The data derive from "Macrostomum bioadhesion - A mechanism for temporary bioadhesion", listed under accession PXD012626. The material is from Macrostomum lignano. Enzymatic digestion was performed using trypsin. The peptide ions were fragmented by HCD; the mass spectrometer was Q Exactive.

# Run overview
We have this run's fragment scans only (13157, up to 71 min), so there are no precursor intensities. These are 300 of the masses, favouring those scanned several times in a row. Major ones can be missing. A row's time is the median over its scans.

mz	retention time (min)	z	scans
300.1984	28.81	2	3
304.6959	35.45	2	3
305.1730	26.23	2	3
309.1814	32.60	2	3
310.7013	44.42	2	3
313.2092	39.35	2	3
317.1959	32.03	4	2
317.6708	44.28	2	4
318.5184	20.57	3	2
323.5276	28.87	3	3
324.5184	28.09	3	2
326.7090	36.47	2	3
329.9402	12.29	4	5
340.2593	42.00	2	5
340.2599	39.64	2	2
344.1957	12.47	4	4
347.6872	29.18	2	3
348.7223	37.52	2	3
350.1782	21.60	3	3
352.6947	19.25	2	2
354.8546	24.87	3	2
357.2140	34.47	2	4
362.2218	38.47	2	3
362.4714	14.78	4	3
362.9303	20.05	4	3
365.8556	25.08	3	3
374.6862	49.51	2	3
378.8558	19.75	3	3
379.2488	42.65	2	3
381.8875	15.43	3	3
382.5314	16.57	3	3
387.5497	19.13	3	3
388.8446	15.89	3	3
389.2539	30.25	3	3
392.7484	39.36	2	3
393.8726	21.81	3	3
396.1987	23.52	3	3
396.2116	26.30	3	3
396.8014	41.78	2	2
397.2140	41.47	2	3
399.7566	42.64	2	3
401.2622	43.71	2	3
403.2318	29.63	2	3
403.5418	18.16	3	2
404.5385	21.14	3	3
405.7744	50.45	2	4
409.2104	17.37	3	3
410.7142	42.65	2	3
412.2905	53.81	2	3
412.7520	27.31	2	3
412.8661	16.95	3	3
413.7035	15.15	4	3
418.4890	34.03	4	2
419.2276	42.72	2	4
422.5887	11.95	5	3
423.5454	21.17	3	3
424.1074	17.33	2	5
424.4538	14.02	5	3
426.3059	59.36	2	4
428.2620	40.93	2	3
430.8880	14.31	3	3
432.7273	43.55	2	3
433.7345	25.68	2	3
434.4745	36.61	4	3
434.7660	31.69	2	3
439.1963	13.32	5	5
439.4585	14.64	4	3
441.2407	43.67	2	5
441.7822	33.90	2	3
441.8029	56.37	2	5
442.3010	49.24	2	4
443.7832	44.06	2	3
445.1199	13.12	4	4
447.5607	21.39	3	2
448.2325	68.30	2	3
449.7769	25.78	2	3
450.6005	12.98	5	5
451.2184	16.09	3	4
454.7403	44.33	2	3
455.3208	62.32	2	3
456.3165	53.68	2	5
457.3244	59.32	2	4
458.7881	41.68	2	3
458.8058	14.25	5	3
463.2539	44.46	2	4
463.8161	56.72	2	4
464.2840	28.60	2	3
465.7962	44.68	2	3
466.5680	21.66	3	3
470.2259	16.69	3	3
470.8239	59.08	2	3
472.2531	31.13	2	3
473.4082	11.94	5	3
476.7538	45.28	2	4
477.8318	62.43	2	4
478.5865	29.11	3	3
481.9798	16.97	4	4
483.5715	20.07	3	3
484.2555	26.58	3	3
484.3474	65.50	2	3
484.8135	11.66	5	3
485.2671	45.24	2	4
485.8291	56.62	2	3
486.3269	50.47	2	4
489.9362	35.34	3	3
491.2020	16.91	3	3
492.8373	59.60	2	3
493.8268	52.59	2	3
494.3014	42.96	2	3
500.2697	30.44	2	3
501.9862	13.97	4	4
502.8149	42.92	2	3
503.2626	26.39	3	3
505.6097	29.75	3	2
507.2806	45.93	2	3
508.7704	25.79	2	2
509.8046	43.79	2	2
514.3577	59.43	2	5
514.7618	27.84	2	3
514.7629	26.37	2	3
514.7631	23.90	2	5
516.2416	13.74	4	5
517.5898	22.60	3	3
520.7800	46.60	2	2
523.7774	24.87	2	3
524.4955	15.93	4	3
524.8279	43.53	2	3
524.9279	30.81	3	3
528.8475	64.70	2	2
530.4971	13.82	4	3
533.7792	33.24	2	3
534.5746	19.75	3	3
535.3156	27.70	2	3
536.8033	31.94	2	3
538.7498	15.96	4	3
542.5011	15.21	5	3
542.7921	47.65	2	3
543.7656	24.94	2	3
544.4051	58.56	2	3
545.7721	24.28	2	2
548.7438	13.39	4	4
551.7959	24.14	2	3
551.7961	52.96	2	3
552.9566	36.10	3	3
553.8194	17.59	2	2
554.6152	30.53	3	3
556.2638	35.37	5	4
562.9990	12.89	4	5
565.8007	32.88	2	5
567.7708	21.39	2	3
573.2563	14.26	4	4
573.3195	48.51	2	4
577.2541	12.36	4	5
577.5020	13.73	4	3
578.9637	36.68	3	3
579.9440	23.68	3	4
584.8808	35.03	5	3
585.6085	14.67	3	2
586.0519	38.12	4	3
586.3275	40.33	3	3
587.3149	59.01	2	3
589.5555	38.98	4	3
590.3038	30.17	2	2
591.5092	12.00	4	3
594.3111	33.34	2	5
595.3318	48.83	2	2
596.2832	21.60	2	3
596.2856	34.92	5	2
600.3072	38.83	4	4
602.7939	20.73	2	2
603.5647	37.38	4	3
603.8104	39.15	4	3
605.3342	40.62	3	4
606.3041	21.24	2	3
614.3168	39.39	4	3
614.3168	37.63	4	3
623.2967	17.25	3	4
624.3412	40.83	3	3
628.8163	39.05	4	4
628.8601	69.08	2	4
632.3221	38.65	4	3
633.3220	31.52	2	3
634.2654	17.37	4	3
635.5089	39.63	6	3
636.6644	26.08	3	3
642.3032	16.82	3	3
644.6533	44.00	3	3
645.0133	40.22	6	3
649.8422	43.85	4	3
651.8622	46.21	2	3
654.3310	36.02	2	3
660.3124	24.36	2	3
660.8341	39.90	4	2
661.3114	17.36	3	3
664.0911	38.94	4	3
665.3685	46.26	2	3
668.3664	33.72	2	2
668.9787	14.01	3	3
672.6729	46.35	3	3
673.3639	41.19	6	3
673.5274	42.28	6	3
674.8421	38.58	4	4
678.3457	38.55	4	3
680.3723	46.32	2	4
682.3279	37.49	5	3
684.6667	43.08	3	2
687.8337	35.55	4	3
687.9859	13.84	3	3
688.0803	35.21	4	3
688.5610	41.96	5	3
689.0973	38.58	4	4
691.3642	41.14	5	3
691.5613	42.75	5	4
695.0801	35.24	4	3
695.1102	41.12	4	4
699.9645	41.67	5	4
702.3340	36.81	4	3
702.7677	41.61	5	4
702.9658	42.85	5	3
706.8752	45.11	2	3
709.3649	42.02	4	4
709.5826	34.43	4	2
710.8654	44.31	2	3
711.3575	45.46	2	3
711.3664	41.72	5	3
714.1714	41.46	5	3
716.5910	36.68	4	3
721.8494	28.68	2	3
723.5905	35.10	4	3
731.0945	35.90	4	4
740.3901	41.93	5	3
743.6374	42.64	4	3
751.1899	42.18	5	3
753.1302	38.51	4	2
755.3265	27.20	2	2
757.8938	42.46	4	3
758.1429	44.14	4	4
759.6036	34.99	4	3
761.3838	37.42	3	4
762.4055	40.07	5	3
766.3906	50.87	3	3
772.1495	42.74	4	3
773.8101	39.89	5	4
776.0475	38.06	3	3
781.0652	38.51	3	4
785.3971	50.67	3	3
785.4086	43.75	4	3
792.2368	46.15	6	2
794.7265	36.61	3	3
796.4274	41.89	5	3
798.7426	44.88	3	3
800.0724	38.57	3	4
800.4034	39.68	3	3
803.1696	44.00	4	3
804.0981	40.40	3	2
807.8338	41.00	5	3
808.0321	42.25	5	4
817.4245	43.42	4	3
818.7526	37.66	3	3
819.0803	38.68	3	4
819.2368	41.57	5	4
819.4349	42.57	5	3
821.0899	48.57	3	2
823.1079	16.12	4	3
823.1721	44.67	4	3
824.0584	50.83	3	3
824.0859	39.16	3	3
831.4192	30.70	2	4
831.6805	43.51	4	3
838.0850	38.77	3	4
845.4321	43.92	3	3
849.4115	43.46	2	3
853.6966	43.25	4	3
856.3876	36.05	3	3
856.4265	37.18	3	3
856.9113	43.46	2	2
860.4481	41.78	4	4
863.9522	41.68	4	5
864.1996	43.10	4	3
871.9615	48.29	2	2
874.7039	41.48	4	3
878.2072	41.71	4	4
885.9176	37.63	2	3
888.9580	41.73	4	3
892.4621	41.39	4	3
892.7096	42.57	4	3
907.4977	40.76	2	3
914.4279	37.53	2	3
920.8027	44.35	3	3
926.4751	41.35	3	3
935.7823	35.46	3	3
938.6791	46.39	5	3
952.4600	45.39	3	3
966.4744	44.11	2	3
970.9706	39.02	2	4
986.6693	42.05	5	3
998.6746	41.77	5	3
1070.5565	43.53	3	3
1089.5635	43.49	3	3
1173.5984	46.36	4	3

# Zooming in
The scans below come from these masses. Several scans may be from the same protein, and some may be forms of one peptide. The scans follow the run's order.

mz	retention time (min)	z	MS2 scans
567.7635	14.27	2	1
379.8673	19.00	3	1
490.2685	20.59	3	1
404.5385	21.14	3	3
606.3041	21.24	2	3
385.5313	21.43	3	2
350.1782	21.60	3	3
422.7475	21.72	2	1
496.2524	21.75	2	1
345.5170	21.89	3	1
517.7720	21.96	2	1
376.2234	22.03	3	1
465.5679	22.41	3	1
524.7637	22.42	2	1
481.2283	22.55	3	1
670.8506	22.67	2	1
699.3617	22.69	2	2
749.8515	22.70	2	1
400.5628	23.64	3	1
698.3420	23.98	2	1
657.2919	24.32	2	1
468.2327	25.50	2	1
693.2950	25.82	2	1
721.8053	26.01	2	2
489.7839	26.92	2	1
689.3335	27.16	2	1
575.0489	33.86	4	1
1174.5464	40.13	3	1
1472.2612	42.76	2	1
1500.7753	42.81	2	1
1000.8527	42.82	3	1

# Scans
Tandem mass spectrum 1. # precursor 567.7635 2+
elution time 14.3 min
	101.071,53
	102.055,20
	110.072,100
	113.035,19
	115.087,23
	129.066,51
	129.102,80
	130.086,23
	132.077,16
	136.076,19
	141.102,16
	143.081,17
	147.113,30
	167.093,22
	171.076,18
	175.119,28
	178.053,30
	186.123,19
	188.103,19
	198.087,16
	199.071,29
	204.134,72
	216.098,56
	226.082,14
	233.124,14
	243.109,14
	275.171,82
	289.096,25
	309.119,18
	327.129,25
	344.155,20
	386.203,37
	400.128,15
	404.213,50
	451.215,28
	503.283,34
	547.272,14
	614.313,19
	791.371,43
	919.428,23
Possible peptides: {"TNQC[+57.0215]QVEAGK": "very strong, 99%"}
Marked peaks:
  147.113 y1
  204.134 y2
  275.171 y3
  404.213 y4
  503.283 y5
  791.371 y7
  919.428 y8
  216.098 b2
  344.155 b3
  129.102 y1-H2O
  130.086 y1-NH3
  186.123 y2-H2O
  386.203 y4-H2O
  614.313 y6-NH3
  451.215 y8-H2O^2+
  198.087 b2-H2O
  199.071 b2-NH3
  327.129 b3-NH3
  188.103 a2
  129.066 int AG
  243.109 int NQ
  289.096 int QC[+57.0215]
  101.071 immonium Q
  102.055 immonium E

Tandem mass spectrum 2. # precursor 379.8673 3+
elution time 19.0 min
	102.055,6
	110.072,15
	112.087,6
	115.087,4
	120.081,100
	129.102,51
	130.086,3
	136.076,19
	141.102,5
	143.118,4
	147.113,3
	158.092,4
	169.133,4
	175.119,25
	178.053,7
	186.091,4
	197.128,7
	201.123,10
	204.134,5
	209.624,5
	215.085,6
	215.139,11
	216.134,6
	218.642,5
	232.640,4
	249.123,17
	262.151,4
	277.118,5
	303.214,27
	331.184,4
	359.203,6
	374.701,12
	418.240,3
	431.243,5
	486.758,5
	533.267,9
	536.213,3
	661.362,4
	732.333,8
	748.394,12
Possible peptides: {"FEISKDDKR": "very strong, 99%"}
Marked peaks:
  175.119 y1
  303.214 y2
  418.240 y3
  209.624 y3^2+
  533.267 y4
  661.362 y5
  331.184 y5^2+
  748.394 y6
  374.701 y6^2+
  431.243 y7^2+
  277.118 b2
  158.092 y1-NH3
  486.758 y8-H2O^2+
  249.123 a2
  201.123 int IS
  216.134 int SK
  102.055 immonium E
  112.087 immonium R-NH3
  120.081 immonium F

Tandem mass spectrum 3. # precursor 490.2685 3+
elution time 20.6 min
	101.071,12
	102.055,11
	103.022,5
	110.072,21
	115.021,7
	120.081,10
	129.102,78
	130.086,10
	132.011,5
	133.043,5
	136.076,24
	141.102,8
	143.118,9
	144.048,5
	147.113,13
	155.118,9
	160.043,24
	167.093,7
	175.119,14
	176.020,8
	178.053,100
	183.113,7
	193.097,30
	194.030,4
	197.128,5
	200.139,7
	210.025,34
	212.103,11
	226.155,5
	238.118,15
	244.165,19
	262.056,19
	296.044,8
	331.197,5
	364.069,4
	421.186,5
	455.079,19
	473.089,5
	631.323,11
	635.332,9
Possible peptides: {"KAPNYHQVVTSPK": "strong, 85%"}
Marked peaks:
  147.113 y1
  244.165 y2
  331.197 y3
  635.332 y11^2+
  200.139 b2
  129.102 y1-H2O
  130.086 y1-NH3
  226.155 y2-H2O
  183.113 b2-NH3
  101.071 immonium Q
  110.072 immonium H
  136.076 immonium Y

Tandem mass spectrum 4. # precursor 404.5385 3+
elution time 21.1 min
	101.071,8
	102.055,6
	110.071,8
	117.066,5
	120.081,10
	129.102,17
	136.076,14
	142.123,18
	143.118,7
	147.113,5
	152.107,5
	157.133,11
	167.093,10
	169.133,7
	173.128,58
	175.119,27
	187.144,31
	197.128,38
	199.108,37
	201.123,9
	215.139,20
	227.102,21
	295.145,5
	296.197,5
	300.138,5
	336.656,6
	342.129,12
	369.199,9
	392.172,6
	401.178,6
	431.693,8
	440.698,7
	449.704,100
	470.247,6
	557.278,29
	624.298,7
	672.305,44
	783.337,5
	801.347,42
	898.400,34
Possible peptides: {"ITVPEDSTH[+57.0215]R": "strong, 90%"}
Marked peaks:
  175.119 y1
  369.199 y2
  470.247 y3
  557.278 y4
  672.305 y5
  336.656 y5^2+
  801.347 y6
  401.178 y6^2+
  898.400 y7
  449.704 y7^2+
  300.138 y7^3+
  215.139 b2
  783.337 y6-H2O
  392.172 y6-H2O^2+
  440.698 y7-H2O^2+
  197.128 b2-H2O
  296.197 b3-H2O
  187.144 a2
  173.128 int TV-CO
  199.108 int PE-CO
  201.123 int TV
  227.102 int PE
  342.129 int PED
  102.055 immonium E
  110.071 immonium H

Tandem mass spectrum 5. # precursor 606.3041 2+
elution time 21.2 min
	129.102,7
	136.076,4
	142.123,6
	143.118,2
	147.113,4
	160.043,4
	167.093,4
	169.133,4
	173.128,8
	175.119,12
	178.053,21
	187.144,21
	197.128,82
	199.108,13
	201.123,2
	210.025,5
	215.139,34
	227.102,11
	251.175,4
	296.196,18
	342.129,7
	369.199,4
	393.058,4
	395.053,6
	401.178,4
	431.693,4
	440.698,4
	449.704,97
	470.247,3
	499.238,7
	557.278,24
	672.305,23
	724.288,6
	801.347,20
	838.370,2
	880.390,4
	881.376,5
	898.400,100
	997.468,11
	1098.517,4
Same neutral mass as scan 4, in a different charge state and at about the same time. Shared peaks include that scan's y2, y3, y4, y5, y6, y6^2+, y7 and y7^2+.
Possible peptides: {"ITVPEDSTH[+57.0215]R": "strong, 90%"}
Marked peaks:
  175.119 y1
  369.199 y2
  470.247 y3
  557.278 y4
  672.305 y5
  801.347 y6
  401.178 y6^2+
  898.400 y7
  449.704 y7^2+
  997.468 y8
  499.238 y8^2+
  1098.517 y9
  215.139 b2
  880.390 y7-H2O
  881.376 y7-NH3
  440.698 y7-H2O^2+
  197.128 b2-H2O
  296.196 b3-H2O
  187.144 a2
  173.128 int TV-CO
  199.108 int PE-CO
  201.123 int TV
  227.102 int PE
  342.129 int PED
  724.288 int PEDSTH[+57.0215]

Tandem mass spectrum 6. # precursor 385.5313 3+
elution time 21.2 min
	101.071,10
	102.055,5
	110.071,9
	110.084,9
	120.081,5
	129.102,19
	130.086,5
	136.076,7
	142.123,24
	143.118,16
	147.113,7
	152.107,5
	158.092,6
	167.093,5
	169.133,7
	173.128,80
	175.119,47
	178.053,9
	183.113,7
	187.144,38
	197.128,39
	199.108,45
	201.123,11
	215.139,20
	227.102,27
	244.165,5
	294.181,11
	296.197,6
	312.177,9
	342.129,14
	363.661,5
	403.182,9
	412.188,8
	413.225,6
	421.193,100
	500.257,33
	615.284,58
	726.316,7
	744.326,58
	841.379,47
Compared with scan 5, this peptide measures about 57.02 Da lighter. Recurring here: that scan's b2 and y1. Moved by the same mass: that scan's y2 to 312.177, y3 to 413.225, y4 to 500.257, y5 to 615.284, y6 to 744.326.
Possible peptides: {"ITVPEDSTHR": "very strong, 99%"}
Marked peaks:
  175.119 y1
  312.177 y2
  413.225 y3
  500.257 y4
  615.284 y5
  744.326 y6
  841.379 y7
  421.193 y7^2+
  215.139 b2
  158.092 y1-NH3
  726.316 y6-H2O
  363.661 y6-H2O^2+
  412.188 y7-H2O^2+
  197.128 b2-H2O
  296.197 b3-H2O
  187.144 a2
  173.128 int TV-CO
  183.113 int TV-H2O
  199.108 int PE-CO
  201.123 int TV
  227.102 int PE
  342.129 int PED
  102.055 immonium E
  110.071 immonium H

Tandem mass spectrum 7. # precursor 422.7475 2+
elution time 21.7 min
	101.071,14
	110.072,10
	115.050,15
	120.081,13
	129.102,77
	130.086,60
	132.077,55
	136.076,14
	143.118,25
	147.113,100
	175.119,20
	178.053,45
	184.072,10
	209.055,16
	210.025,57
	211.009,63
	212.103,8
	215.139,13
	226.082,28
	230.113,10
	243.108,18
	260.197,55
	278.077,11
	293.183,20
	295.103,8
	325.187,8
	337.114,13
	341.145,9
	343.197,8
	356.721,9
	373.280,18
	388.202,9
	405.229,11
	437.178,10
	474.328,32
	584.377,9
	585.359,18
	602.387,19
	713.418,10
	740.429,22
Possible peptides: {"NQQTLLK": "very strong, 99%"}
Marked peaks:
  147.113 y1
  260.197 y2
  373.280 y3
  474.328 y4
  602.387 y5
  243.108 b2
  129.102 y1-H2O
  130.086 y1-NH3
  584.377 y5-H2O
  585.359 y5-NH3
  293.183 y5-NH3^2+
  713.418 y6-NH3
  356.721 y6-H2O^2+
  226.082 b2-NH3
  212.103 int QT-H2O
  215.139 int TL
  230.113 int QT
  325.187 int QTL-H2O
  343.197 int QTL
  101.071 immonium Q

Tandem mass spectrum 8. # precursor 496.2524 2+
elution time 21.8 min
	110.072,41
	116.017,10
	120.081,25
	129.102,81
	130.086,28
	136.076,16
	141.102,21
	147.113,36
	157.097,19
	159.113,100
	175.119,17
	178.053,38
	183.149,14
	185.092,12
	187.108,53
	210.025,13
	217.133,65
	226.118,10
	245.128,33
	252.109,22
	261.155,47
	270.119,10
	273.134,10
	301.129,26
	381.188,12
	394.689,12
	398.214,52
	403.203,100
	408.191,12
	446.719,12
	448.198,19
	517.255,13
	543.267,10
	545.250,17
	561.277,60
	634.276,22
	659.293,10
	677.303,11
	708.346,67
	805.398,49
Possible peptides: {"VSPFYHNK": "very strong, 99%"}
Marked peaks:
  147.113 y1
  261.155 y2
  398.214 y3
  561.277 y4
  708.346 y5
  805.398 y6
  403.203 y6^2+
  446.719 y7^2+
  187.108 b2
  129.102 y1-H2O
  130.086 y1-NH3
  381.188 y3-NH3
  543.267 y4-H2O
  394.689 y6-NH3^2+
  159.113 a2
  157.097 int SP-CO
  185.092 int SP
  217.133 int PF-CO
  245.128 int PF
  252.109 int HN
  273.134 int YH-CO
  301.129 int YH
  408.191 int PFY
  448.198 int FYH
  545.250 int PFYH
  659.293 int PFYHN
  110.072 immonium H
  120.081 immonium F
  136.076 immonium Y

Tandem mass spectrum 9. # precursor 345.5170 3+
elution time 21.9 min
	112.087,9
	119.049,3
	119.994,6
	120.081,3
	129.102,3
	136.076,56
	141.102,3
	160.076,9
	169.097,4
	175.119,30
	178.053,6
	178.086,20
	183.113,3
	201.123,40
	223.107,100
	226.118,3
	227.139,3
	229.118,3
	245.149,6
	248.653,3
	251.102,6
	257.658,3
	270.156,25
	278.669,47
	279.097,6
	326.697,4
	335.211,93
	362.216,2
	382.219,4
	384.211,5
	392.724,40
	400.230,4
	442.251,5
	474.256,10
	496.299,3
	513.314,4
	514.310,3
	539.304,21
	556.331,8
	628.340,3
Possible peptides: {"SYDLPQRR": "very strong, 99%"}
Marked peaks:
  175.119 y1
  556.331 y4
  278.669 y4^2+
  335.211 y5^2+
  392.724 y6^2+
  474.256 y7^2+
  251.102 b2
  442.251 y3-NH3
  539.304 y4-NH3
  270.156 y4-NH3^2+
  326.697 y5-NH3^2+
  384.211 y6-NH3^2+
  223.107 a2
  201.123 int DL-CO
  226.118 int PQ
  229.118 int DL
  279.097 int YD
  382.219 int PQR
  112.087 immonium R-NH3
  136.076 immonium Y

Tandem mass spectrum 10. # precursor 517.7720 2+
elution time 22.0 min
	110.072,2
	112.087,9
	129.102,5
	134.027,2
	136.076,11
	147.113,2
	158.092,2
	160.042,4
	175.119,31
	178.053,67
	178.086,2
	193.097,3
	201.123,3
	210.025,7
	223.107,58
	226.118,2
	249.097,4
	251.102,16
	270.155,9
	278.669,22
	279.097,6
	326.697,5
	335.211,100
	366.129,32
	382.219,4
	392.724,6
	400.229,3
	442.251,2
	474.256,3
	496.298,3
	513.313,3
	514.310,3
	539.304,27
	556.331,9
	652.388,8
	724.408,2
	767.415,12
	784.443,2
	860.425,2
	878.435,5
Same neutral mass as scan 9, at another charge and at about the same time. The peaks in common include scan 9's b2, y1, y4, y4^2+, y5^2+, y6^2+ and y7^2+.
Possible peptides: {"SYDLPQRR": "very strong, 99%"}
Marked peaks:
  175.119 y1
  556.331 y4
  278.669 y4^2+
  335.211 y5^2+
  784.443 y6
  392.724 y6^2+
  474.256 y7^2+
  251.102 b2
  366.129 b3
  860.425 b7
  158.092 y1-NH3
  442.251 y3-NH3
  539.304 y4-NH3
  270.155 y4-NH3^2+
  652.388 y5-NH3
  326.697 y5-NH3^2+
  767.415 y6-NH3
  223.107 a2
  226.118 int PQ
  279.097 int YD
  382.219 int PQR
  112.087 immonium R-NH3
  136.076 immonium Y

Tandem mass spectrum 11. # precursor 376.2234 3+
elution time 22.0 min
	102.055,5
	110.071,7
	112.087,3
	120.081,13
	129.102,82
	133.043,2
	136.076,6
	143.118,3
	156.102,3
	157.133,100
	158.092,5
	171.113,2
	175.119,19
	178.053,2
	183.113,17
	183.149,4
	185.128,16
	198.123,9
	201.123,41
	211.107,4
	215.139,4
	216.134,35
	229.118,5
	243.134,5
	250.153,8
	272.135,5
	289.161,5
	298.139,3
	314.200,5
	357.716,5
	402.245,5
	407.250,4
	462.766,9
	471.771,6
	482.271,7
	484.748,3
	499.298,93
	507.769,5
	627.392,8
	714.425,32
Possible peptides: {"AIEVSKPINR": "very strong, 99%"}
Marked peaks:
  175.119 y1
  289.161 y2
  402.245 y3
  499.298 y4
  250.153 y4^2+
  627.392 y5
  314.200 y5^2+
  714.425 y6
  357.716 y6^2+
  407.250 y7^2+
  471.771 y8^2+
  185.128 b2
  158.092 y1-NH3
  272.135 y2-NH3
  482.271 y4-NH3
  462.766 y8-H2O^2+
  157.133 a2
  198.123 int SK-H2O
  201.123 int EV-CO
  211.107 int EV-H2O
  215.139 int IE-CO
  216.134 int SK
  229.118 int EV
  243.134 int IE
  102.055 immonium E
  112.087 immonium R-NH3

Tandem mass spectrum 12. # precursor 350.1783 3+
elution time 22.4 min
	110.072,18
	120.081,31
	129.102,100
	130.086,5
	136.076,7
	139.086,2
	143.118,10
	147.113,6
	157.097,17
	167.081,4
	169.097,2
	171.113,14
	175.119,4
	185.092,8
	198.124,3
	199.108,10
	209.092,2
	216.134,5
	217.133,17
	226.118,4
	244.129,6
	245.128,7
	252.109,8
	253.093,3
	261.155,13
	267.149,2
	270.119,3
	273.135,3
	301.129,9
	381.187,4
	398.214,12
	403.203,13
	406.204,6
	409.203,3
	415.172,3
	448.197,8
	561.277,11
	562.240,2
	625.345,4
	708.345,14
Relative to scan 8, this peptide measures about 57.02 Da heavier. Shared peaks include scan 8's y1, y2, y3, y4, y5 and y6^2+. Shifted by that mass: that scan's b2 to 244.129.
Possible peptides: {"[+57.0215]-VSPFYHNK": "strong, 85%"}
Marked peaks:
  147.113 y1
  261.155 y2
  398.214 y3
  561.277 y4
  708.345 y5
  403.203 y6^2+
  157.097 b1
  244.129 b2
  130.086 y1-NH3
  381.187 y3-NH3
  226.118 b2-H2O
  129.102 a1
  216.134 a2
  167.081 int SP-H2O
  185.092 int SP
  217.133 int PF-CO
  245.128 int PF
  252.109 int HN
  273.135 int YH-CO
  301.129 int YH
  415.172 int YHN
  448.197 int FYH
  562.240 int FYHN
  110.072 immonium H
  120.081 immonium F
  136.076 immonium Y

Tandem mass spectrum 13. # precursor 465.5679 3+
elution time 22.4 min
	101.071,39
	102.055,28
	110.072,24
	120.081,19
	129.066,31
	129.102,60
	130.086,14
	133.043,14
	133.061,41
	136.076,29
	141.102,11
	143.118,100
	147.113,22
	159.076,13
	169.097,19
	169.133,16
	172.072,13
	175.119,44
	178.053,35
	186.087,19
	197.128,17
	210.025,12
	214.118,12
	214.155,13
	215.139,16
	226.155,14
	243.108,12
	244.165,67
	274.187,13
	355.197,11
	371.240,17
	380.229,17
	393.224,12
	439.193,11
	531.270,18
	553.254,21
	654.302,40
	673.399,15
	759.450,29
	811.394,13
Possible peptides: {"VNGAEIEHTAEPK": "strong, 90%"}
Marked peaks:
  147.113 y1
  244.165 y2
  811.394 y7
  214.118 b2
  129.102 y1-H2O
  130.086 y1-NH3
  226.155 y2-H2O
  355.197 y3-H2O
  102.055 immonium E
  110.072 immonium H

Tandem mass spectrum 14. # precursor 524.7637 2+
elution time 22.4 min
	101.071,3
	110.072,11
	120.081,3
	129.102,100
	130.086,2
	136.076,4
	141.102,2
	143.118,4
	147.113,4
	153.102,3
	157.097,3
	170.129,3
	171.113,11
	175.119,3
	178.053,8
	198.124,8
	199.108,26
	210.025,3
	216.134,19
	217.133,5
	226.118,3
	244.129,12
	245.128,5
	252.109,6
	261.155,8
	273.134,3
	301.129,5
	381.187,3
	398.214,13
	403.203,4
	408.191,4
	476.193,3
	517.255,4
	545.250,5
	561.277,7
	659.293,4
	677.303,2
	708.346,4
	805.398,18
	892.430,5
Same neutral mass as scan 12, at another charge and at about the same time. Shared peaks include scan 12's b1, b2, y1, y2, y3, y4, y5 and y6^2+.
Possible peptides: {"[+57.0215]-VSPFYHNK": "strong, 85%"}
Marked peaks:
  147.113 y1
  261.155 y2
  398.214 y3
  561.277 y4
  708.346 y5
  805.398 y6
  403.203 y6^2+
  892.430 y7
  157.097 b1
  244.129 b2
  130.086 y1-NH3
  381.187 y3-NH3
  226.118 b2-H2O
  129.102 a1
  216.134 a2
  217.133 int PF-CO
  245.128 int PF
  252.109 int HN
  273.134 int YH-CO
  301.129 int YH
  408.191 int PFY
  545.250 int PFYH
  659.293 int PFYHN
  110.072 immonium H
  120.081 immonium F
  136.076 immonium Y

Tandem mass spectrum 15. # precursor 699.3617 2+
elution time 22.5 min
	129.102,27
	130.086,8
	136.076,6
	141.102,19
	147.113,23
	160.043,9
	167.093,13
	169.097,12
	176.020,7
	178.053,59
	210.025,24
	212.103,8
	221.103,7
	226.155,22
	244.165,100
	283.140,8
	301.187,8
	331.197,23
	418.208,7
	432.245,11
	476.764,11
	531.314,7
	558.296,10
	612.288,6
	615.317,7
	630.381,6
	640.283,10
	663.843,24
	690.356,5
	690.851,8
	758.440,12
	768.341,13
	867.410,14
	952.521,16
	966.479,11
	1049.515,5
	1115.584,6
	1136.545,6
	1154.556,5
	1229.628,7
Relative to scan 3, this peptide measures about 71.07 Da lighter. Recurring here: that scan's y1, y2 and y3.
Possible peptides: {"APNYH[+57.0215]QVVTSPK": "strong, 90%"}
Marked peaks:
  147.113 y1
  244.165 y2
  331.197 y3
  432.245 y4
  531.314 y5
  630.381 y6
  758.440 y7
  952.521 y8
  476.764 y8^2+
  1115.584 y9
  558.296 y9^2+
  1229.628 y10
  615.317 y10^2+
  663.843 y11^2+
  169.097 b2
  283.140 b3
  640.283 b5
  768.341 b6
  867.410 b7
  966.479 b8
  1154.556 b10
  129.102 y1-H2O
  130.086 y1-NH3
  226.155 y2-H2O
  1049.515 b9-H2O
  1136.545 b10-H2O
  141.102 a2
  612.288 a5
  690.356 precursor-H2O^2+
  690.851 precursor-NH3^2+
  212.103 int PN
  136.076 immonium Y

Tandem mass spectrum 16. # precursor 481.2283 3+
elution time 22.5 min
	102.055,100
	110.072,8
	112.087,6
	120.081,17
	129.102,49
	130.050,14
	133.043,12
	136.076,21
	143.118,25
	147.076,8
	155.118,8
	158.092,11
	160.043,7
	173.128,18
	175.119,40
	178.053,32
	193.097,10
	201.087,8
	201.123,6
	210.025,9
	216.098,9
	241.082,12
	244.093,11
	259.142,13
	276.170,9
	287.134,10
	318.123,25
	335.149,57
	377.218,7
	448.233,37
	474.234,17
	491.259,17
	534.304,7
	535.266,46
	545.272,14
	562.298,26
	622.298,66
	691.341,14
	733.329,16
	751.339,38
Possible peptides: {"KFTNAEESSIC[+57.0215]R": "very strong, 99%"}
Marked peaks:
  175.119 y1
  335.149 y2
  448.233 y3
  535.266 y4
  622.298 y5
  751.339 y6
  276.170 b2
  377.218 b3
  491.259 b4
  562.298 b5
  691.341 b6
  158.092 y1-NH3
  318.123 y2-NH3
  733.329 y6-H2O
  259.142 b2-NH3
  474.234 b4-NH3
  545.272 b5-NH3
  534.304 a5
  173.128 int SI-CO
  201.087 int AE
  201.123 int SI
  216.098 int TN
  287.134 int TNA
  102.055 immonium E
  112.087 immonium R-NH3
  120.081 immonium F
  133.043 immonium C(cam)

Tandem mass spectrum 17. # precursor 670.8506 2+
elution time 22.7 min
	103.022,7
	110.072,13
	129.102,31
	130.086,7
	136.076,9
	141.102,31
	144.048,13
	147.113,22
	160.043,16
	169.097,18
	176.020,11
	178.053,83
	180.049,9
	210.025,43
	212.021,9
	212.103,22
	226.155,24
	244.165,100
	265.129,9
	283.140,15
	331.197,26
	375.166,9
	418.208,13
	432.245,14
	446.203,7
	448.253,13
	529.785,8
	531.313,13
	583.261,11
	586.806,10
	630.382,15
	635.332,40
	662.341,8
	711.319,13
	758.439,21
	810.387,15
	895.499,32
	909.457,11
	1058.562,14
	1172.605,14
Relative to scan 15, the neutral mass is about 57.02 Da lighter. Shared peaks include that scan's b3, y1, y2, y3, y4, y5, y6 and y7. Shifted by that mass: scan 15's b5 to 583.261, b6 to 711.319, b7 to 810.387, b8 to 909.457, y8 to 895.499.
Possible peptides: {"APNYHQVVTSPK": "very strong, 99%"}
Marked peaks:
  147.113 y1
  244.165 y2
  331.197 y3
  432.245 y4
  531.313 y5
  630.382 y6
  758.439 y7
  895.499 y8
  448.253 y8^2+
  1058.562 y9
  529.785 y9^2+
  1172.605 y10
  586.806 y10^2+
  635.332 y11^2+
  169.097 b2
  283.140 b3
  446.203 b4
  583.261 b5
  711.319 b6
  810.387 b7
  909.457 b8
  129.102 y1-H2O
  130.086 y1-NH3
  226.155 y2-H2O
  265.129 b3-H2O
  141.102 a2
  418.208 a4
  662.341 precursor-NH3^2+
  212.103 int PN
  375.166 int PNY
  110.072 immonium H
  136.076 immonium Y

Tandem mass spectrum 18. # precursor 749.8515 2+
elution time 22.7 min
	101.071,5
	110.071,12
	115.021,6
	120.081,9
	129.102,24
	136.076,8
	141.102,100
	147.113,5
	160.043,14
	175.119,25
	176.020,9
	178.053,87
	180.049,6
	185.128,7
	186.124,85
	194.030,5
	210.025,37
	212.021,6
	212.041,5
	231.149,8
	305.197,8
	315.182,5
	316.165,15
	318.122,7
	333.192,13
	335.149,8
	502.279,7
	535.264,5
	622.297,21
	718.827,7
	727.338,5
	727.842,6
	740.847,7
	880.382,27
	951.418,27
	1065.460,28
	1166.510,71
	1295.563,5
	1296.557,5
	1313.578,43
Against scan 16, the neutral mass is about 57.03 Da heavier. The peaks in common include scan 16's y1, y2, y4 and y5. Moved by the same mass: scan 16's b2 to 333.192.
Possible peptides: {"[+57.0215]-KFTNAEESSIC[+57.0215]R": "strong, 85%"}
Marked peaks:
  175.119 y1
  335.149 y2
  535.264 y4
  622.297 y5
  880.382 y7
  951.418 y8
  1065.460 y9
  1166.510 y10
  1313.578 y11
  186.124 b1
  333.192 b2
  318.122 y2-NH3
  1295.563 y11-H2O
  1296.557 y11-NH3
  315.182 b2-H2O
  316.165 b2-NH3
  305.197 a2
  740.847 precursor-H2O^2+
  120.081 immonium F

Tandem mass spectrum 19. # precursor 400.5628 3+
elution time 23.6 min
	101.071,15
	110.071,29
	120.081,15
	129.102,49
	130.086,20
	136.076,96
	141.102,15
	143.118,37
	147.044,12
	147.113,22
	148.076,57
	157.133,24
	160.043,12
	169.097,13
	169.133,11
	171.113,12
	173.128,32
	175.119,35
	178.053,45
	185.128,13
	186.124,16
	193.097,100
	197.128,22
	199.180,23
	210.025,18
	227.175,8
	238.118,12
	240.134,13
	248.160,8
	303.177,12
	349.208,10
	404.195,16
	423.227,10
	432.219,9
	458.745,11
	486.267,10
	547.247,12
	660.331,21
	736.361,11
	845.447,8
Possible peptides: {"LAVAK[+57.0215]IDEQR": "strong, 90%"}
Marked peaks:
  175.119 y1
  303.177 y2
  432.219 y3
  547.247 y4
  660.331 y5
  845.447 y6
  423.227 y6^2+
  458.745 y7^2+
  185.128 b2
  157.133 a2
  101.071 immonium Q

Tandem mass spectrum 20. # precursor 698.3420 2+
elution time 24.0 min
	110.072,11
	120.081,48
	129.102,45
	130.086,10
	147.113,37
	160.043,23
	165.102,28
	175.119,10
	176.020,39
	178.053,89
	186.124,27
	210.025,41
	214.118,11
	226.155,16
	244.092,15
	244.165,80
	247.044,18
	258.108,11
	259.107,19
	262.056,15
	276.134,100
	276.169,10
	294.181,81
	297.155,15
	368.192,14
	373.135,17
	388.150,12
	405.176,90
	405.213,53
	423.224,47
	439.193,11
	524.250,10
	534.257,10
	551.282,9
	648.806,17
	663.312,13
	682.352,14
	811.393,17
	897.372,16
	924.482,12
Against scan 13, the neutral mass is about 0.99 Da heavier. Recurring here: that scan's y1, y2 and y7.
Possible peptides: {"VN[+0.9840]GAEIEHTAEPK": "strong, 90%"}
Marked peaks:
  147.113 y1
  244.165 y2
  682.352 y6
  811.393 y7
  924.482 y8
  648.806 y12^2+
  129.102 y1-H2O
  130.086 y1-NH3
  226.155 y2-H2O
  110.072 immonium H

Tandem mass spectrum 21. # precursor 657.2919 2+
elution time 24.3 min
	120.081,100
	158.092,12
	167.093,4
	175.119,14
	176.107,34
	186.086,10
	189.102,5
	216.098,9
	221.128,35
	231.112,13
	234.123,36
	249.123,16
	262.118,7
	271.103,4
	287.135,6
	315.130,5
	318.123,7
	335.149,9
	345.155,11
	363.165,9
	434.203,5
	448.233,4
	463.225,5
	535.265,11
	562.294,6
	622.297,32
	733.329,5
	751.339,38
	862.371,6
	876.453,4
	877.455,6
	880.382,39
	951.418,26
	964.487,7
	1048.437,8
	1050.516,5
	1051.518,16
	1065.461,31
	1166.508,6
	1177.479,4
Against scan 16, this peptide measures about 128.09 Da lighter. Shared peaks include scan 16's y1, y2, y3, y4, y5 and y6. Moved by the same mass: that scan's b3 to 249.123 (b2 here), b4 to 363.165 (b3 here), b5 to 434.203 (b4 here).
Possible peptides: {"FTNAEESSIC[+57.0215]R": "very strong, 99%"}
Marked peaks:
  175.119 y1
  335.149 y2
  448.233 y3
  535.265 y4
  622.297 y5
  751.339 y6
  880.382 y7
  951.418 y8
  1065.461 y9
  1166.508 y10
  249.123 b2
  363.165 b3
  434.203 b4
  158.092 y1-NH3
  318.123 y2-NH3
  733.329 y6-H2O
  862.371 y7-H2O
  1048.437 y9-NH3
  231.112 b2-H2O
  345.155 b3-H2O
  221.128 a2
  186.086 int NA
  216.098 int TN
  287.135 int TNA
  315.130 int NAE
  120.081 immonium F

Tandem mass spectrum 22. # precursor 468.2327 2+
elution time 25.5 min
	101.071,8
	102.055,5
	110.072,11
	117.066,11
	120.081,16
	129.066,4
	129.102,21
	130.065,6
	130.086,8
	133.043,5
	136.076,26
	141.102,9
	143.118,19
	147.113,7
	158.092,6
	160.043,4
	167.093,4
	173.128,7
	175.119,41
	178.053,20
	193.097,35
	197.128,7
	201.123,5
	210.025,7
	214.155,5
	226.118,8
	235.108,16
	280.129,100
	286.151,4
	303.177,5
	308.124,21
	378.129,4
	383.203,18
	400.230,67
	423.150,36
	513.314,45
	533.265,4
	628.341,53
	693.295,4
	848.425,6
Possible peptides: {"[+57.0215]-SYDLPQR": "moderate, 65%"}
Marked peaks:
  175.119 y1
  303.177 y2
  400.230 y3
  513.314 y4
  628.341 y5
  308.124 b2
  423.150 b3
  158.092 y1-NH3
  286.151 y2-NH3
  383.203 y3-NH3
  117.066 a1
  280.129 a2
  226.118 int PQ
  101.071 immonium Q
  136.076 immonium Y

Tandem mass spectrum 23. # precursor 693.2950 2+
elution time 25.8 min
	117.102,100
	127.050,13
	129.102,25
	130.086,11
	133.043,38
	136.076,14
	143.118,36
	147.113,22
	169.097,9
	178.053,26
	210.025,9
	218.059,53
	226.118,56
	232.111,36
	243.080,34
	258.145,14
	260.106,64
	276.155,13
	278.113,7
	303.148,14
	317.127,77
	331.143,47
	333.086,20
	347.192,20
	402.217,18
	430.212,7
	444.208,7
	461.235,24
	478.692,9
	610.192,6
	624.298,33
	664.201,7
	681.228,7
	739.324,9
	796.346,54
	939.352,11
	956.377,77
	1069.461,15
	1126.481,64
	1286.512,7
Possible peptides: {"VC[+57.0215]GLC[+57.0215]GDYNAEK": "very strong, 99%"}
Marked peaks:
  147.113 y1
  276.155 y2
  347.192 y3
  461.235 y4
  624.298 y5
  739.324 y6
  796.346 y7
  956.377 y8
  478.692 y8^2+
  1069.461 y9
  1126.481 y10
  1286.512 y11
  260.106 b2
  317.127 b3
  430.212 b4
  129.102 y1-H2O
  130.086 y1-NH3
  258.145 y2-H2O
  444.208 y4-NH3
  939.352 y8-NH3
  232.111 a2
  402.217 a4
  218.059 int C[+57.0215]G
  278.113 int YN
  331.143 int C[+57.0215]GL
  333.086 int C[+57.0215]GD
  133.043 immonium C(cam)
  136.076 immonium Y

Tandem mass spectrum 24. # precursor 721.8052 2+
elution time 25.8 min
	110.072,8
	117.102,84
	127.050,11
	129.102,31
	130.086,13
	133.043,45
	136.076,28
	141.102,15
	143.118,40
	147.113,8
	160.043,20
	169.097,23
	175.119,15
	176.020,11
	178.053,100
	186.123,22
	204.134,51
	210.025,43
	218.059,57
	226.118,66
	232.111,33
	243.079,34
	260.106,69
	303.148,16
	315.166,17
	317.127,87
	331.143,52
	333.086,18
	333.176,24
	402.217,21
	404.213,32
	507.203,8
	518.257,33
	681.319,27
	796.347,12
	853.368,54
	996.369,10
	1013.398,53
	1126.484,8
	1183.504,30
Compared with scan 23, the neutral mass is about 57.02 Da heavier. Recurring here: that scan's b2, b3 and y1. Shifted by that mass: scan 23's y2 to 333.176, y3 to 404.213, y4 to 518.257, y5 to 681.319, y6 to 796.347.
Possible peptides: {"VC[+57.0215]GLC[+57.0215]GDYNAE[+57.0215]K": "moderate, 70%"}
Marked peaks:
  147.113 y1
  333.176 y2
  404.213 y3
  518.257 y4
  681.319 y5
  796.347 y6
  853.368 y7
  1013.398 y8
  507.203 y8^2+
  1126.484 y9
  1183.504 y10
  260.106 b2
  317.127 b3
  129.102 y1-H2O
  130.086 y1-NH3
  315.166 y2-H2O
  996.369 y8-NH3
  232.111 a2
  218.059 int C[+57.0215]G
  331.143 int C[+57.0215]GL
  333.086 int C[+57.0215]GD
  133.043 immonium C(cam)
  136.076 immonium Y

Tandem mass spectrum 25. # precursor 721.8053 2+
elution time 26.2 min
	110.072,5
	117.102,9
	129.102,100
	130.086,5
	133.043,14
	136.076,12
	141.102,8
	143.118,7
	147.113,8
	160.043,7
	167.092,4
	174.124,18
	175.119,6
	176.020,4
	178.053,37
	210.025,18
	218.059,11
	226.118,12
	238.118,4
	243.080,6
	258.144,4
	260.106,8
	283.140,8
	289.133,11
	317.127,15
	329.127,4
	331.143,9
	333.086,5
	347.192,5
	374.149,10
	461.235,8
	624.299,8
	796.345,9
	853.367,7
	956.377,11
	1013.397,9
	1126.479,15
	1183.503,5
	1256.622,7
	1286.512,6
Possible peptides: {"[+57.0215]-VC[+57.0215]GLC[+57.0215]GDYNAEK": "very weak, 35%", "VC[+57.0215]GLC[+57.0215]GD[+57.0215]YNAEK": "very weak, 35%"}
These differ only in where the modification sits.
Marked peaks (best match):
  147.113 y1
  347.192 y3
  461.235 y4
  624.299 y5
  796.345 y7
  956.377 y8
  1126.479 y10
  1286.512 y11
  317.127 b2
  374.149 b3
  130.086 y1-NH3
  258.144 y2-H2O
  129.102 a1
  289.133 a2
  218.059 int C[+57.0215]G
  331.143 int C[+57.0215]GL
  333.086 int C[+57.0215]GD
  133.043 immonium C(cam)
  136.076 immonium Y

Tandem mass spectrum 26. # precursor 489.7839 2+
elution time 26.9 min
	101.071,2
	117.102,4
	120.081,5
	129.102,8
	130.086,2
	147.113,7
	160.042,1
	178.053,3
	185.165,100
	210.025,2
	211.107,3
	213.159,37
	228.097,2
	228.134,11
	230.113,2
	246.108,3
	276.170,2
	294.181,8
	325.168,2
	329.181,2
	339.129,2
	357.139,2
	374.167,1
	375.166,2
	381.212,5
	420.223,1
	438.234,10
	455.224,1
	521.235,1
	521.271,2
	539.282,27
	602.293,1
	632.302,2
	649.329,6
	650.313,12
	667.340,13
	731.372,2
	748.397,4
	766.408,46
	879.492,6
Possible peptides: {"VIVQTGSFK": "very strong, 99%"}
Marked peaks:
  147.113 y1
  294.181 y2
  381.212 y3
  438.234 y4
  539.282 y5
  667.340 y6
  766.408 y7
  879.492 y8
  213.159 b2
  129.102 y1-H2O
  130.086 y1-NH3
  276.170 y2-H2O
  420.223 y4-H2O
  211.107 y4-NH3^2+
  521.271 y5-H2O
  649.329 y6-H2O
  650.313 y6-NH3
  325.168 y6-H2O^2+
  748.397 y7-H2O
  185.165 a2
  228.097 int TGS-H2O
  228.134 int VQ
  230.113 int QT
  246.108 int TGS
  329.181 int VQT
  374.167 int QTGS
  101.071 immonium Q
  120.081 immonium F

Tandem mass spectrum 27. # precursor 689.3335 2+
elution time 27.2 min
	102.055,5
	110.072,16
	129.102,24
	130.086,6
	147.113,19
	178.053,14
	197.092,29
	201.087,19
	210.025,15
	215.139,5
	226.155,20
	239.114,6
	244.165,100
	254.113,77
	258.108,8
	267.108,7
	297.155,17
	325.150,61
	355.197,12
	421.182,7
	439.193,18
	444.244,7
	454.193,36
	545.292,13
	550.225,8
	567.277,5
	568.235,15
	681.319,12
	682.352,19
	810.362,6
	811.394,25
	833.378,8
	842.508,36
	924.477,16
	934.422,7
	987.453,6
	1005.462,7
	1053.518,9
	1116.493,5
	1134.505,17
Relative to scan 13, the neutral mass is about 17.03 Da lighter. Shared peaks include scan 13's y1, y2 and y7. Moved by the same mass: scan 13's b2 to 197.092.
Possible peptides: {"VN[-17.0265]GAEIEHTAEPK": "moderate, 75%"}
Marked peaks:
  147.113 y1
  244.165 y2
  444.244 y4
  545.292 y5
  682.352 y6
  811.394 y7
  924.477 y8
  1053.518 y9
  197.092 b2
  254.113 b3
  325.150 b4
  454.193 b5
  567.277 b6
  833.378 b8
  934.422 b9
  1005.462 b10
  1134.505 b11
  129.102 y1-H2O
  130.086 y1-NH3
  226.155 y2-H2O
  355.197 y3-H2O
  987.453 b10-H2O
  1116.493 b11-H2O
  297.155 a4
  201.087 int AE
  239.114 int HT
  258.108 int GAE
  267.108 int EH
  439.193 int EHTA
  102.055 immonium E
  110.072 immonium H

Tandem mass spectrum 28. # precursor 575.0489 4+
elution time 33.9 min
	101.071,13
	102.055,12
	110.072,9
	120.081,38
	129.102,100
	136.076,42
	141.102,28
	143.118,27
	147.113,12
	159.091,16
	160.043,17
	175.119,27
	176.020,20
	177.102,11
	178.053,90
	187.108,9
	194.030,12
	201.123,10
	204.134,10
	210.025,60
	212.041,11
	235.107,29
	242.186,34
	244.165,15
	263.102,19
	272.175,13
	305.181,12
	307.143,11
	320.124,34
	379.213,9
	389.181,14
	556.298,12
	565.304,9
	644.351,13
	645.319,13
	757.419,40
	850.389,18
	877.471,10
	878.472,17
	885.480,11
Possible peptides: {"AVH[+57.0215]KVNLYEVEVDVSGQEPK": "very weak, 20%", "[+57.0215]-AVHKVNLYEVEVDVSGQEPK": "very weak, 10%"}
These differ only in where the modification sits.
Marked peaks (best match):
  147.113 y1
  244.165 y2
  187.108 y3^2+
  645.319 y6
  556.298 b9^2+
  129.102 y1-H2O
  143.118 a2
  101.071 immonium Q
  102.055 immonium E
  110.072 immonium H
  136.076 immonium Y

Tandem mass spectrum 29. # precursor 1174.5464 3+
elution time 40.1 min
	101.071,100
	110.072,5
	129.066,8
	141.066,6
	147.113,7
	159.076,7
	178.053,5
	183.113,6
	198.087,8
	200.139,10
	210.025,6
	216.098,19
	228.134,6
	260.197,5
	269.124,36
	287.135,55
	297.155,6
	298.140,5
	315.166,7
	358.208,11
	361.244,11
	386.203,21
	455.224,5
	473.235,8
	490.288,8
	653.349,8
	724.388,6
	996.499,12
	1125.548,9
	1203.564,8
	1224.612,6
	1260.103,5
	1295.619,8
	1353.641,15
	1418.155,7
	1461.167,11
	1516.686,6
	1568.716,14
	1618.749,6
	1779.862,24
Possible peptides: {"ASQVSQSEDAIC[+57.0215]ELSHPSEIEVEGSQAYETIK": "very strong, 99%"}
Marked peaks:
  147.113 y1
  260.197 y2
  361.244 y3
  490.288 y4
  653.349 y5
  724.388 y6
  996.499 y9
  1125.548 y10
  1224.612 y11
  1353.641 y12
  1779.862 y16
  1203.564 y21^2+
  1260.103 y22^2+
  1295.619 y23^2+
  1461.167 y26^2+
  1568.716 y28^2+
  159.076 b2
  287.135 b3
  386.203 b4
  473.235 b5
  1516.686 b28^2+
  141.066 b2-H2O
  269.124 b3-H2O
  455.224 b5-H2O
  358.208 a4
  198.087 int SQ-H2O
  200.139 int QV-CO
  216.098 int SQ
  228.134 int QV
  297.155 int SQV-H2O
  315.166 int SQV
  101.071 immonium Q
  110.072 immonium H

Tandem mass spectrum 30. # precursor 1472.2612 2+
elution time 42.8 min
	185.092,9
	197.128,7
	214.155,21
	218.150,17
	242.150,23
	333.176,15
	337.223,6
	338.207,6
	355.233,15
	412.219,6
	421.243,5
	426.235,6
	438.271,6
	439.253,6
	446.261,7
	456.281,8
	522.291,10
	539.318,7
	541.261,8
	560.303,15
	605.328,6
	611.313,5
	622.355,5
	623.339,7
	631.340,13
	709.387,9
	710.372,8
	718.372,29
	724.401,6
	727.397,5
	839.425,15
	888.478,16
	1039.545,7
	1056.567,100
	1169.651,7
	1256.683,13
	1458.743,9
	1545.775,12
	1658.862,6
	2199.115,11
Possible peptides: {"QILTTTSPSLNELSSDSLPAGLSANIDAK": "very strong, 99%"}
Marked peaks:
  218.150 y2
  333.176 y3
  446.261 y4
  560.303 y5
  631.340 y6
  718.372 y7
  888.478 y9
  1056.567 y11
  1169.651 y12
  1256.683 y13
  1458.743 y15
  1545.775 y16
  1658.862 y17
  2199.115 y22
  242.150 b2
  355.233 b3
  456.281 b4
  1039.545 y11-NH3
  337.223 b3-H2O
  338.207 b3-NH3
  438.271 b4-H2O
  439.253 b4-NH3
  539.318 b5-H2O
  727.397 b7-H2O
  214.155 a2
  185.092 int SP
  412.219 int PSLN
  426.235 int PAGLS
  541.261 int PSLNE

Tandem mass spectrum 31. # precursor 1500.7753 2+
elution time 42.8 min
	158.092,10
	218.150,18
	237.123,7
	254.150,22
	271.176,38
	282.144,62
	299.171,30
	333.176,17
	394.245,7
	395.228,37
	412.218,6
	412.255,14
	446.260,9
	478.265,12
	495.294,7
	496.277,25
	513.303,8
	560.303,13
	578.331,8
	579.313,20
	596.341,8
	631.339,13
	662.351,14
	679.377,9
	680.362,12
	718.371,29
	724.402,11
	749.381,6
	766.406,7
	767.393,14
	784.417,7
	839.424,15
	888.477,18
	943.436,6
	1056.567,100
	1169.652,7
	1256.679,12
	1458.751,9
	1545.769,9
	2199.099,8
Against scan 30, this peptide measures about 57.03 Da heavier. The peaks in common include scan 30's y7, y9, y11, y12, y13, y15, y16 and y22. Moved by the same mass: scan 30's b2 to 299.171, b3 to 412.255, b4 to 513.303.
Possible peptides: {"[+57.0215]-QILTTTSPSLNELSSDSLPAGLSANIDAK": "moderate, 70%"}
Marked peaks:
  218.150 y2
  333.176 y3
  446.260 y4
  560.303 y5
  631.339 y6
  718.371 y7
  888.477 y9
  1056.567 y11
  1169.652 y12
  1256.679 y13
  1458.751 y15
  1545.769 y16
  2199.099 y22
  299.171 b2
  412.255 b3
  513.303 b4
  282.144 b2-NH3
  394.245 b3-H2O
  395.228 b3-NH3
  495.294 b4-H2O
  496.277 b4-NH3
  596.341 b5-H2O
  784.417 b7-H2O
  158.092 a1
  271.176 a2
  412.218 int PSLN

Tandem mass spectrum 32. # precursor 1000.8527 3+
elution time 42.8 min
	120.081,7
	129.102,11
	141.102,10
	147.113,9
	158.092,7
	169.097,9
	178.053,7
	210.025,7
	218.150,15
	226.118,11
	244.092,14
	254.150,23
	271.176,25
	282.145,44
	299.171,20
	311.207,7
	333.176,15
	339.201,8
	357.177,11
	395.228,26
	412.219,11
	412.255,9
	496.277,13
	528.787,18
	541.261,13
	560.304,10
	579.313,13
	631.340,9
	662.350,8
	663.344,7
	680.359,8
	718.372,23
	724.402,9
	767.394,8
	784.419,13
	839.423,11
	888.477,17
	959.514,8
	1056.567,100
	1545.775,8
Possible peptides: {"[+57.0215]-QILTTTSPSLNELSSDSLPAGLSANIDAK": "very weak, 35%"}
Marked peaks:
  147.113 y1
  218.150 y2
  333.176 y3
  560.304 y5
  631.340 y6
  718.372 y7
  888.477 y9
  959.514 y10
  1056.567 y11
  528.787 y11^2+
  1545.775 y16
  299.171 b2
  412.255 b3
  129.102 y1-H2O
  282.145 b2-NH3
  395.228 b3-NH3
  496.277 b4-NH3
  784.419 b7-H2O
  158.092 a1
  271.176 a2
  141.102 int PA-CO
  169.097 int PA
  226.118 int PAG
  244.092 int NE
  339.201 int LPAG
  357.177 int LNE
  412.219 int PSLN
  541.261 int PSLNE

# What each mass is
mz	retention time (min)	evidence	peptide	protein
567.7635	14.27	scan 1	TNQC[+57.0215]QVEAGK	Vitellogenin domain-containing protein (A0A1I8JCU4)
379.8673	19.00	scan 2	FEISKDDKR	Vitellogenin domain-containing protein (A0A1I8JCU4)
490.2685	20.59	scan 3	KAPNYHQVVTSPK	Vitellogenin domain-containing protein (A0A1I8JCU4)
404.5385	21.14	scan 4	ITVPEDSTH[+57.0215]R	Vitellogenin domain-containing protein (A0A1I8JCU4)
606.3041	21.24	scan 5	ITVPEDSTH[+57.0215]R	Vitellogenin domain-containing protein (A0A1I8JCU4)
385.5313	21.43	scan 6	ITVPEDSTHR	Vitellogenin domain-containing protein (A0A1I8JCU4)
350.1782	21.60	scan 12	[+57.0215]-VSPFYHNK	Vitellogenin domain-containing protein (A0A1I8JCU4)
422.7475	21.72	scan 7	NQQTLLK	Vitellogenin domain-containing protein (A0A1I8JCU4)
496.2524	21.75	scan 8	VSPFYHNK	Vitellogenin domain-containing protein (A0A1I8JCU4)
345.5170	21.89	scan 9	SYDLPQRR	Vitellogenin domain-containing protein (A0A1I8JCU4)
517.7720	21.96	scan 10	SYDLPQRR	Vitellogenin domain-containing protein (A0A1I8JCU4)
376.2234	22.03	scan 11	AIEVSKPINR	Vitellogenin domain-containing protein (A0A1I8JCU4)
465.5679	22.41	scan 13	VNGAEIEHTAEPK	Vitellogenin domain-containing protein (A0A1I8JCU4)
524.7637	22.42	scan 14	[+57.0215]-VSPFYHNK	Vitellogenin domain-containing protein (A0A1I8JCU4)
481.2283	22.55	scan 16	KFTNAEESSIC[+57.0215]R	Vitellogenin domain-containing protein (A0A1I8JCU4)
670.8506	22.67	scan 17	APNYHQVVTSPK	Vitellogenin domain-containing protein (A0A1I8JCU4)
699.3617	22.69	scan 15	APNYH[+57.0215]QVVTSPK	Vitellogenin domain-containing protein (A0A1I8JCU4)
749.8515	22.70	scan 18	[+57.0215]-KFTNAEESSIC[+57.0215]R	Vitellogenin domain-containing protein (A0A1I8JCU4)
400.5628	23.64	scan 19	LAVAK[+57.0215]IDEQR	Vitellogenin domain-containing protein (A0A1I8JCU4)
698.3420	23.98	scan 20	VN[+0.9840]GAEIEHTAEPK	Vitellogenin domain-containing protein (A0A1I8JCU4)
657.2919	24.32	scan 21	FTNAEESSIC[+57.0215]R	Vitellogenin domain-containing protein (A0A1I8JCU4)
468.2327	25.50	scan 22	[+57.0215]-SYDLPQR (uncertain)	Vitellogenin domain-containing protein (A0A1I8JCU4), if the peptide is right
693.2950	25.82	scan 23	VC[+57.0215]GLC[+57.0215]GDYNAEK	Vitellogenin domain-containing protein (A0A1I8JCU4)
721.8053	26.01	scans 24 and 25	VC[+57.0215]GLC[+57.0215]GDYNAE[+57.0215]K (uncertain)	Vitellogenin domain-containing protein (A0A1I8JCU4), if the peptide is right
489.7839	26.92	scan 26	VIVQTGSFK	Vitellogenin domain-containing protein (A0A1I8JCU4)
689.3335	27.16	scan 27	VN[-17.0265]GAEIEHTAEPK (uncertain)	Vitellogenin domain-containing protein (A0A1I8JCU4), if the peptide is right
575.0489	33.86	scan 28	AVH[+57.0215]KVNLYEVEVDVSGQEPK (only a guess)	Vitellogenin domain-containing protein (A0A1I8JCU4), if the peptide is right
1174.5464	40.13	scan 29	ASQVSQSEDAIC[+57.0215]ELSHPSEIEVEGSQAYETIK	Vitellogenin domain-containing protein (A0A1I8JCU4)
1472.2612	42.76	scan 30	QILTTTSPSLNELSSDSLPAGLSANIDAK	Vitellogenin domain-containing protein (A0A1I8JCU4)
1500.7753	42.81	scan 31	[+57.0215]-QILTTTSPSLNELSSDSLPAGLSANIDAK (uncertain)	Vitellogenin domain-containing protein (A0A1I8JCU4), if the peptide is right
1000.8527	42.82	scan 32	[+57.0215]-QILTTTSPSLNELSSDSLPAGLSANIDAK (only a guess)	Vitellogenin domain-containing protein (A0A1I8JCU4), if the peptide is right

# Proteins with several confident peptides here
- Scans 1, 2, 3, 4, 5, 6, 7, 8, 9, 10, 11, 12, 13, 14, 15, 16, 17, 18, 19, 20, 21, 23, 26, 29 and 30: 17 peptides of Vitellogenin domain-containing protein (A0A1I8JCU4). These scans cover residues 1503-1512, 1521-1533, 1590-1609, 1614-1626, 1666-1673, 1712-1721, 1733-1770, 1776-1784, 1799-1842, 1849-1858 and 1928-1944 of its 2081 residues. Scans 22, 24, 25, 27, 28, 31 and 32 may belong here too.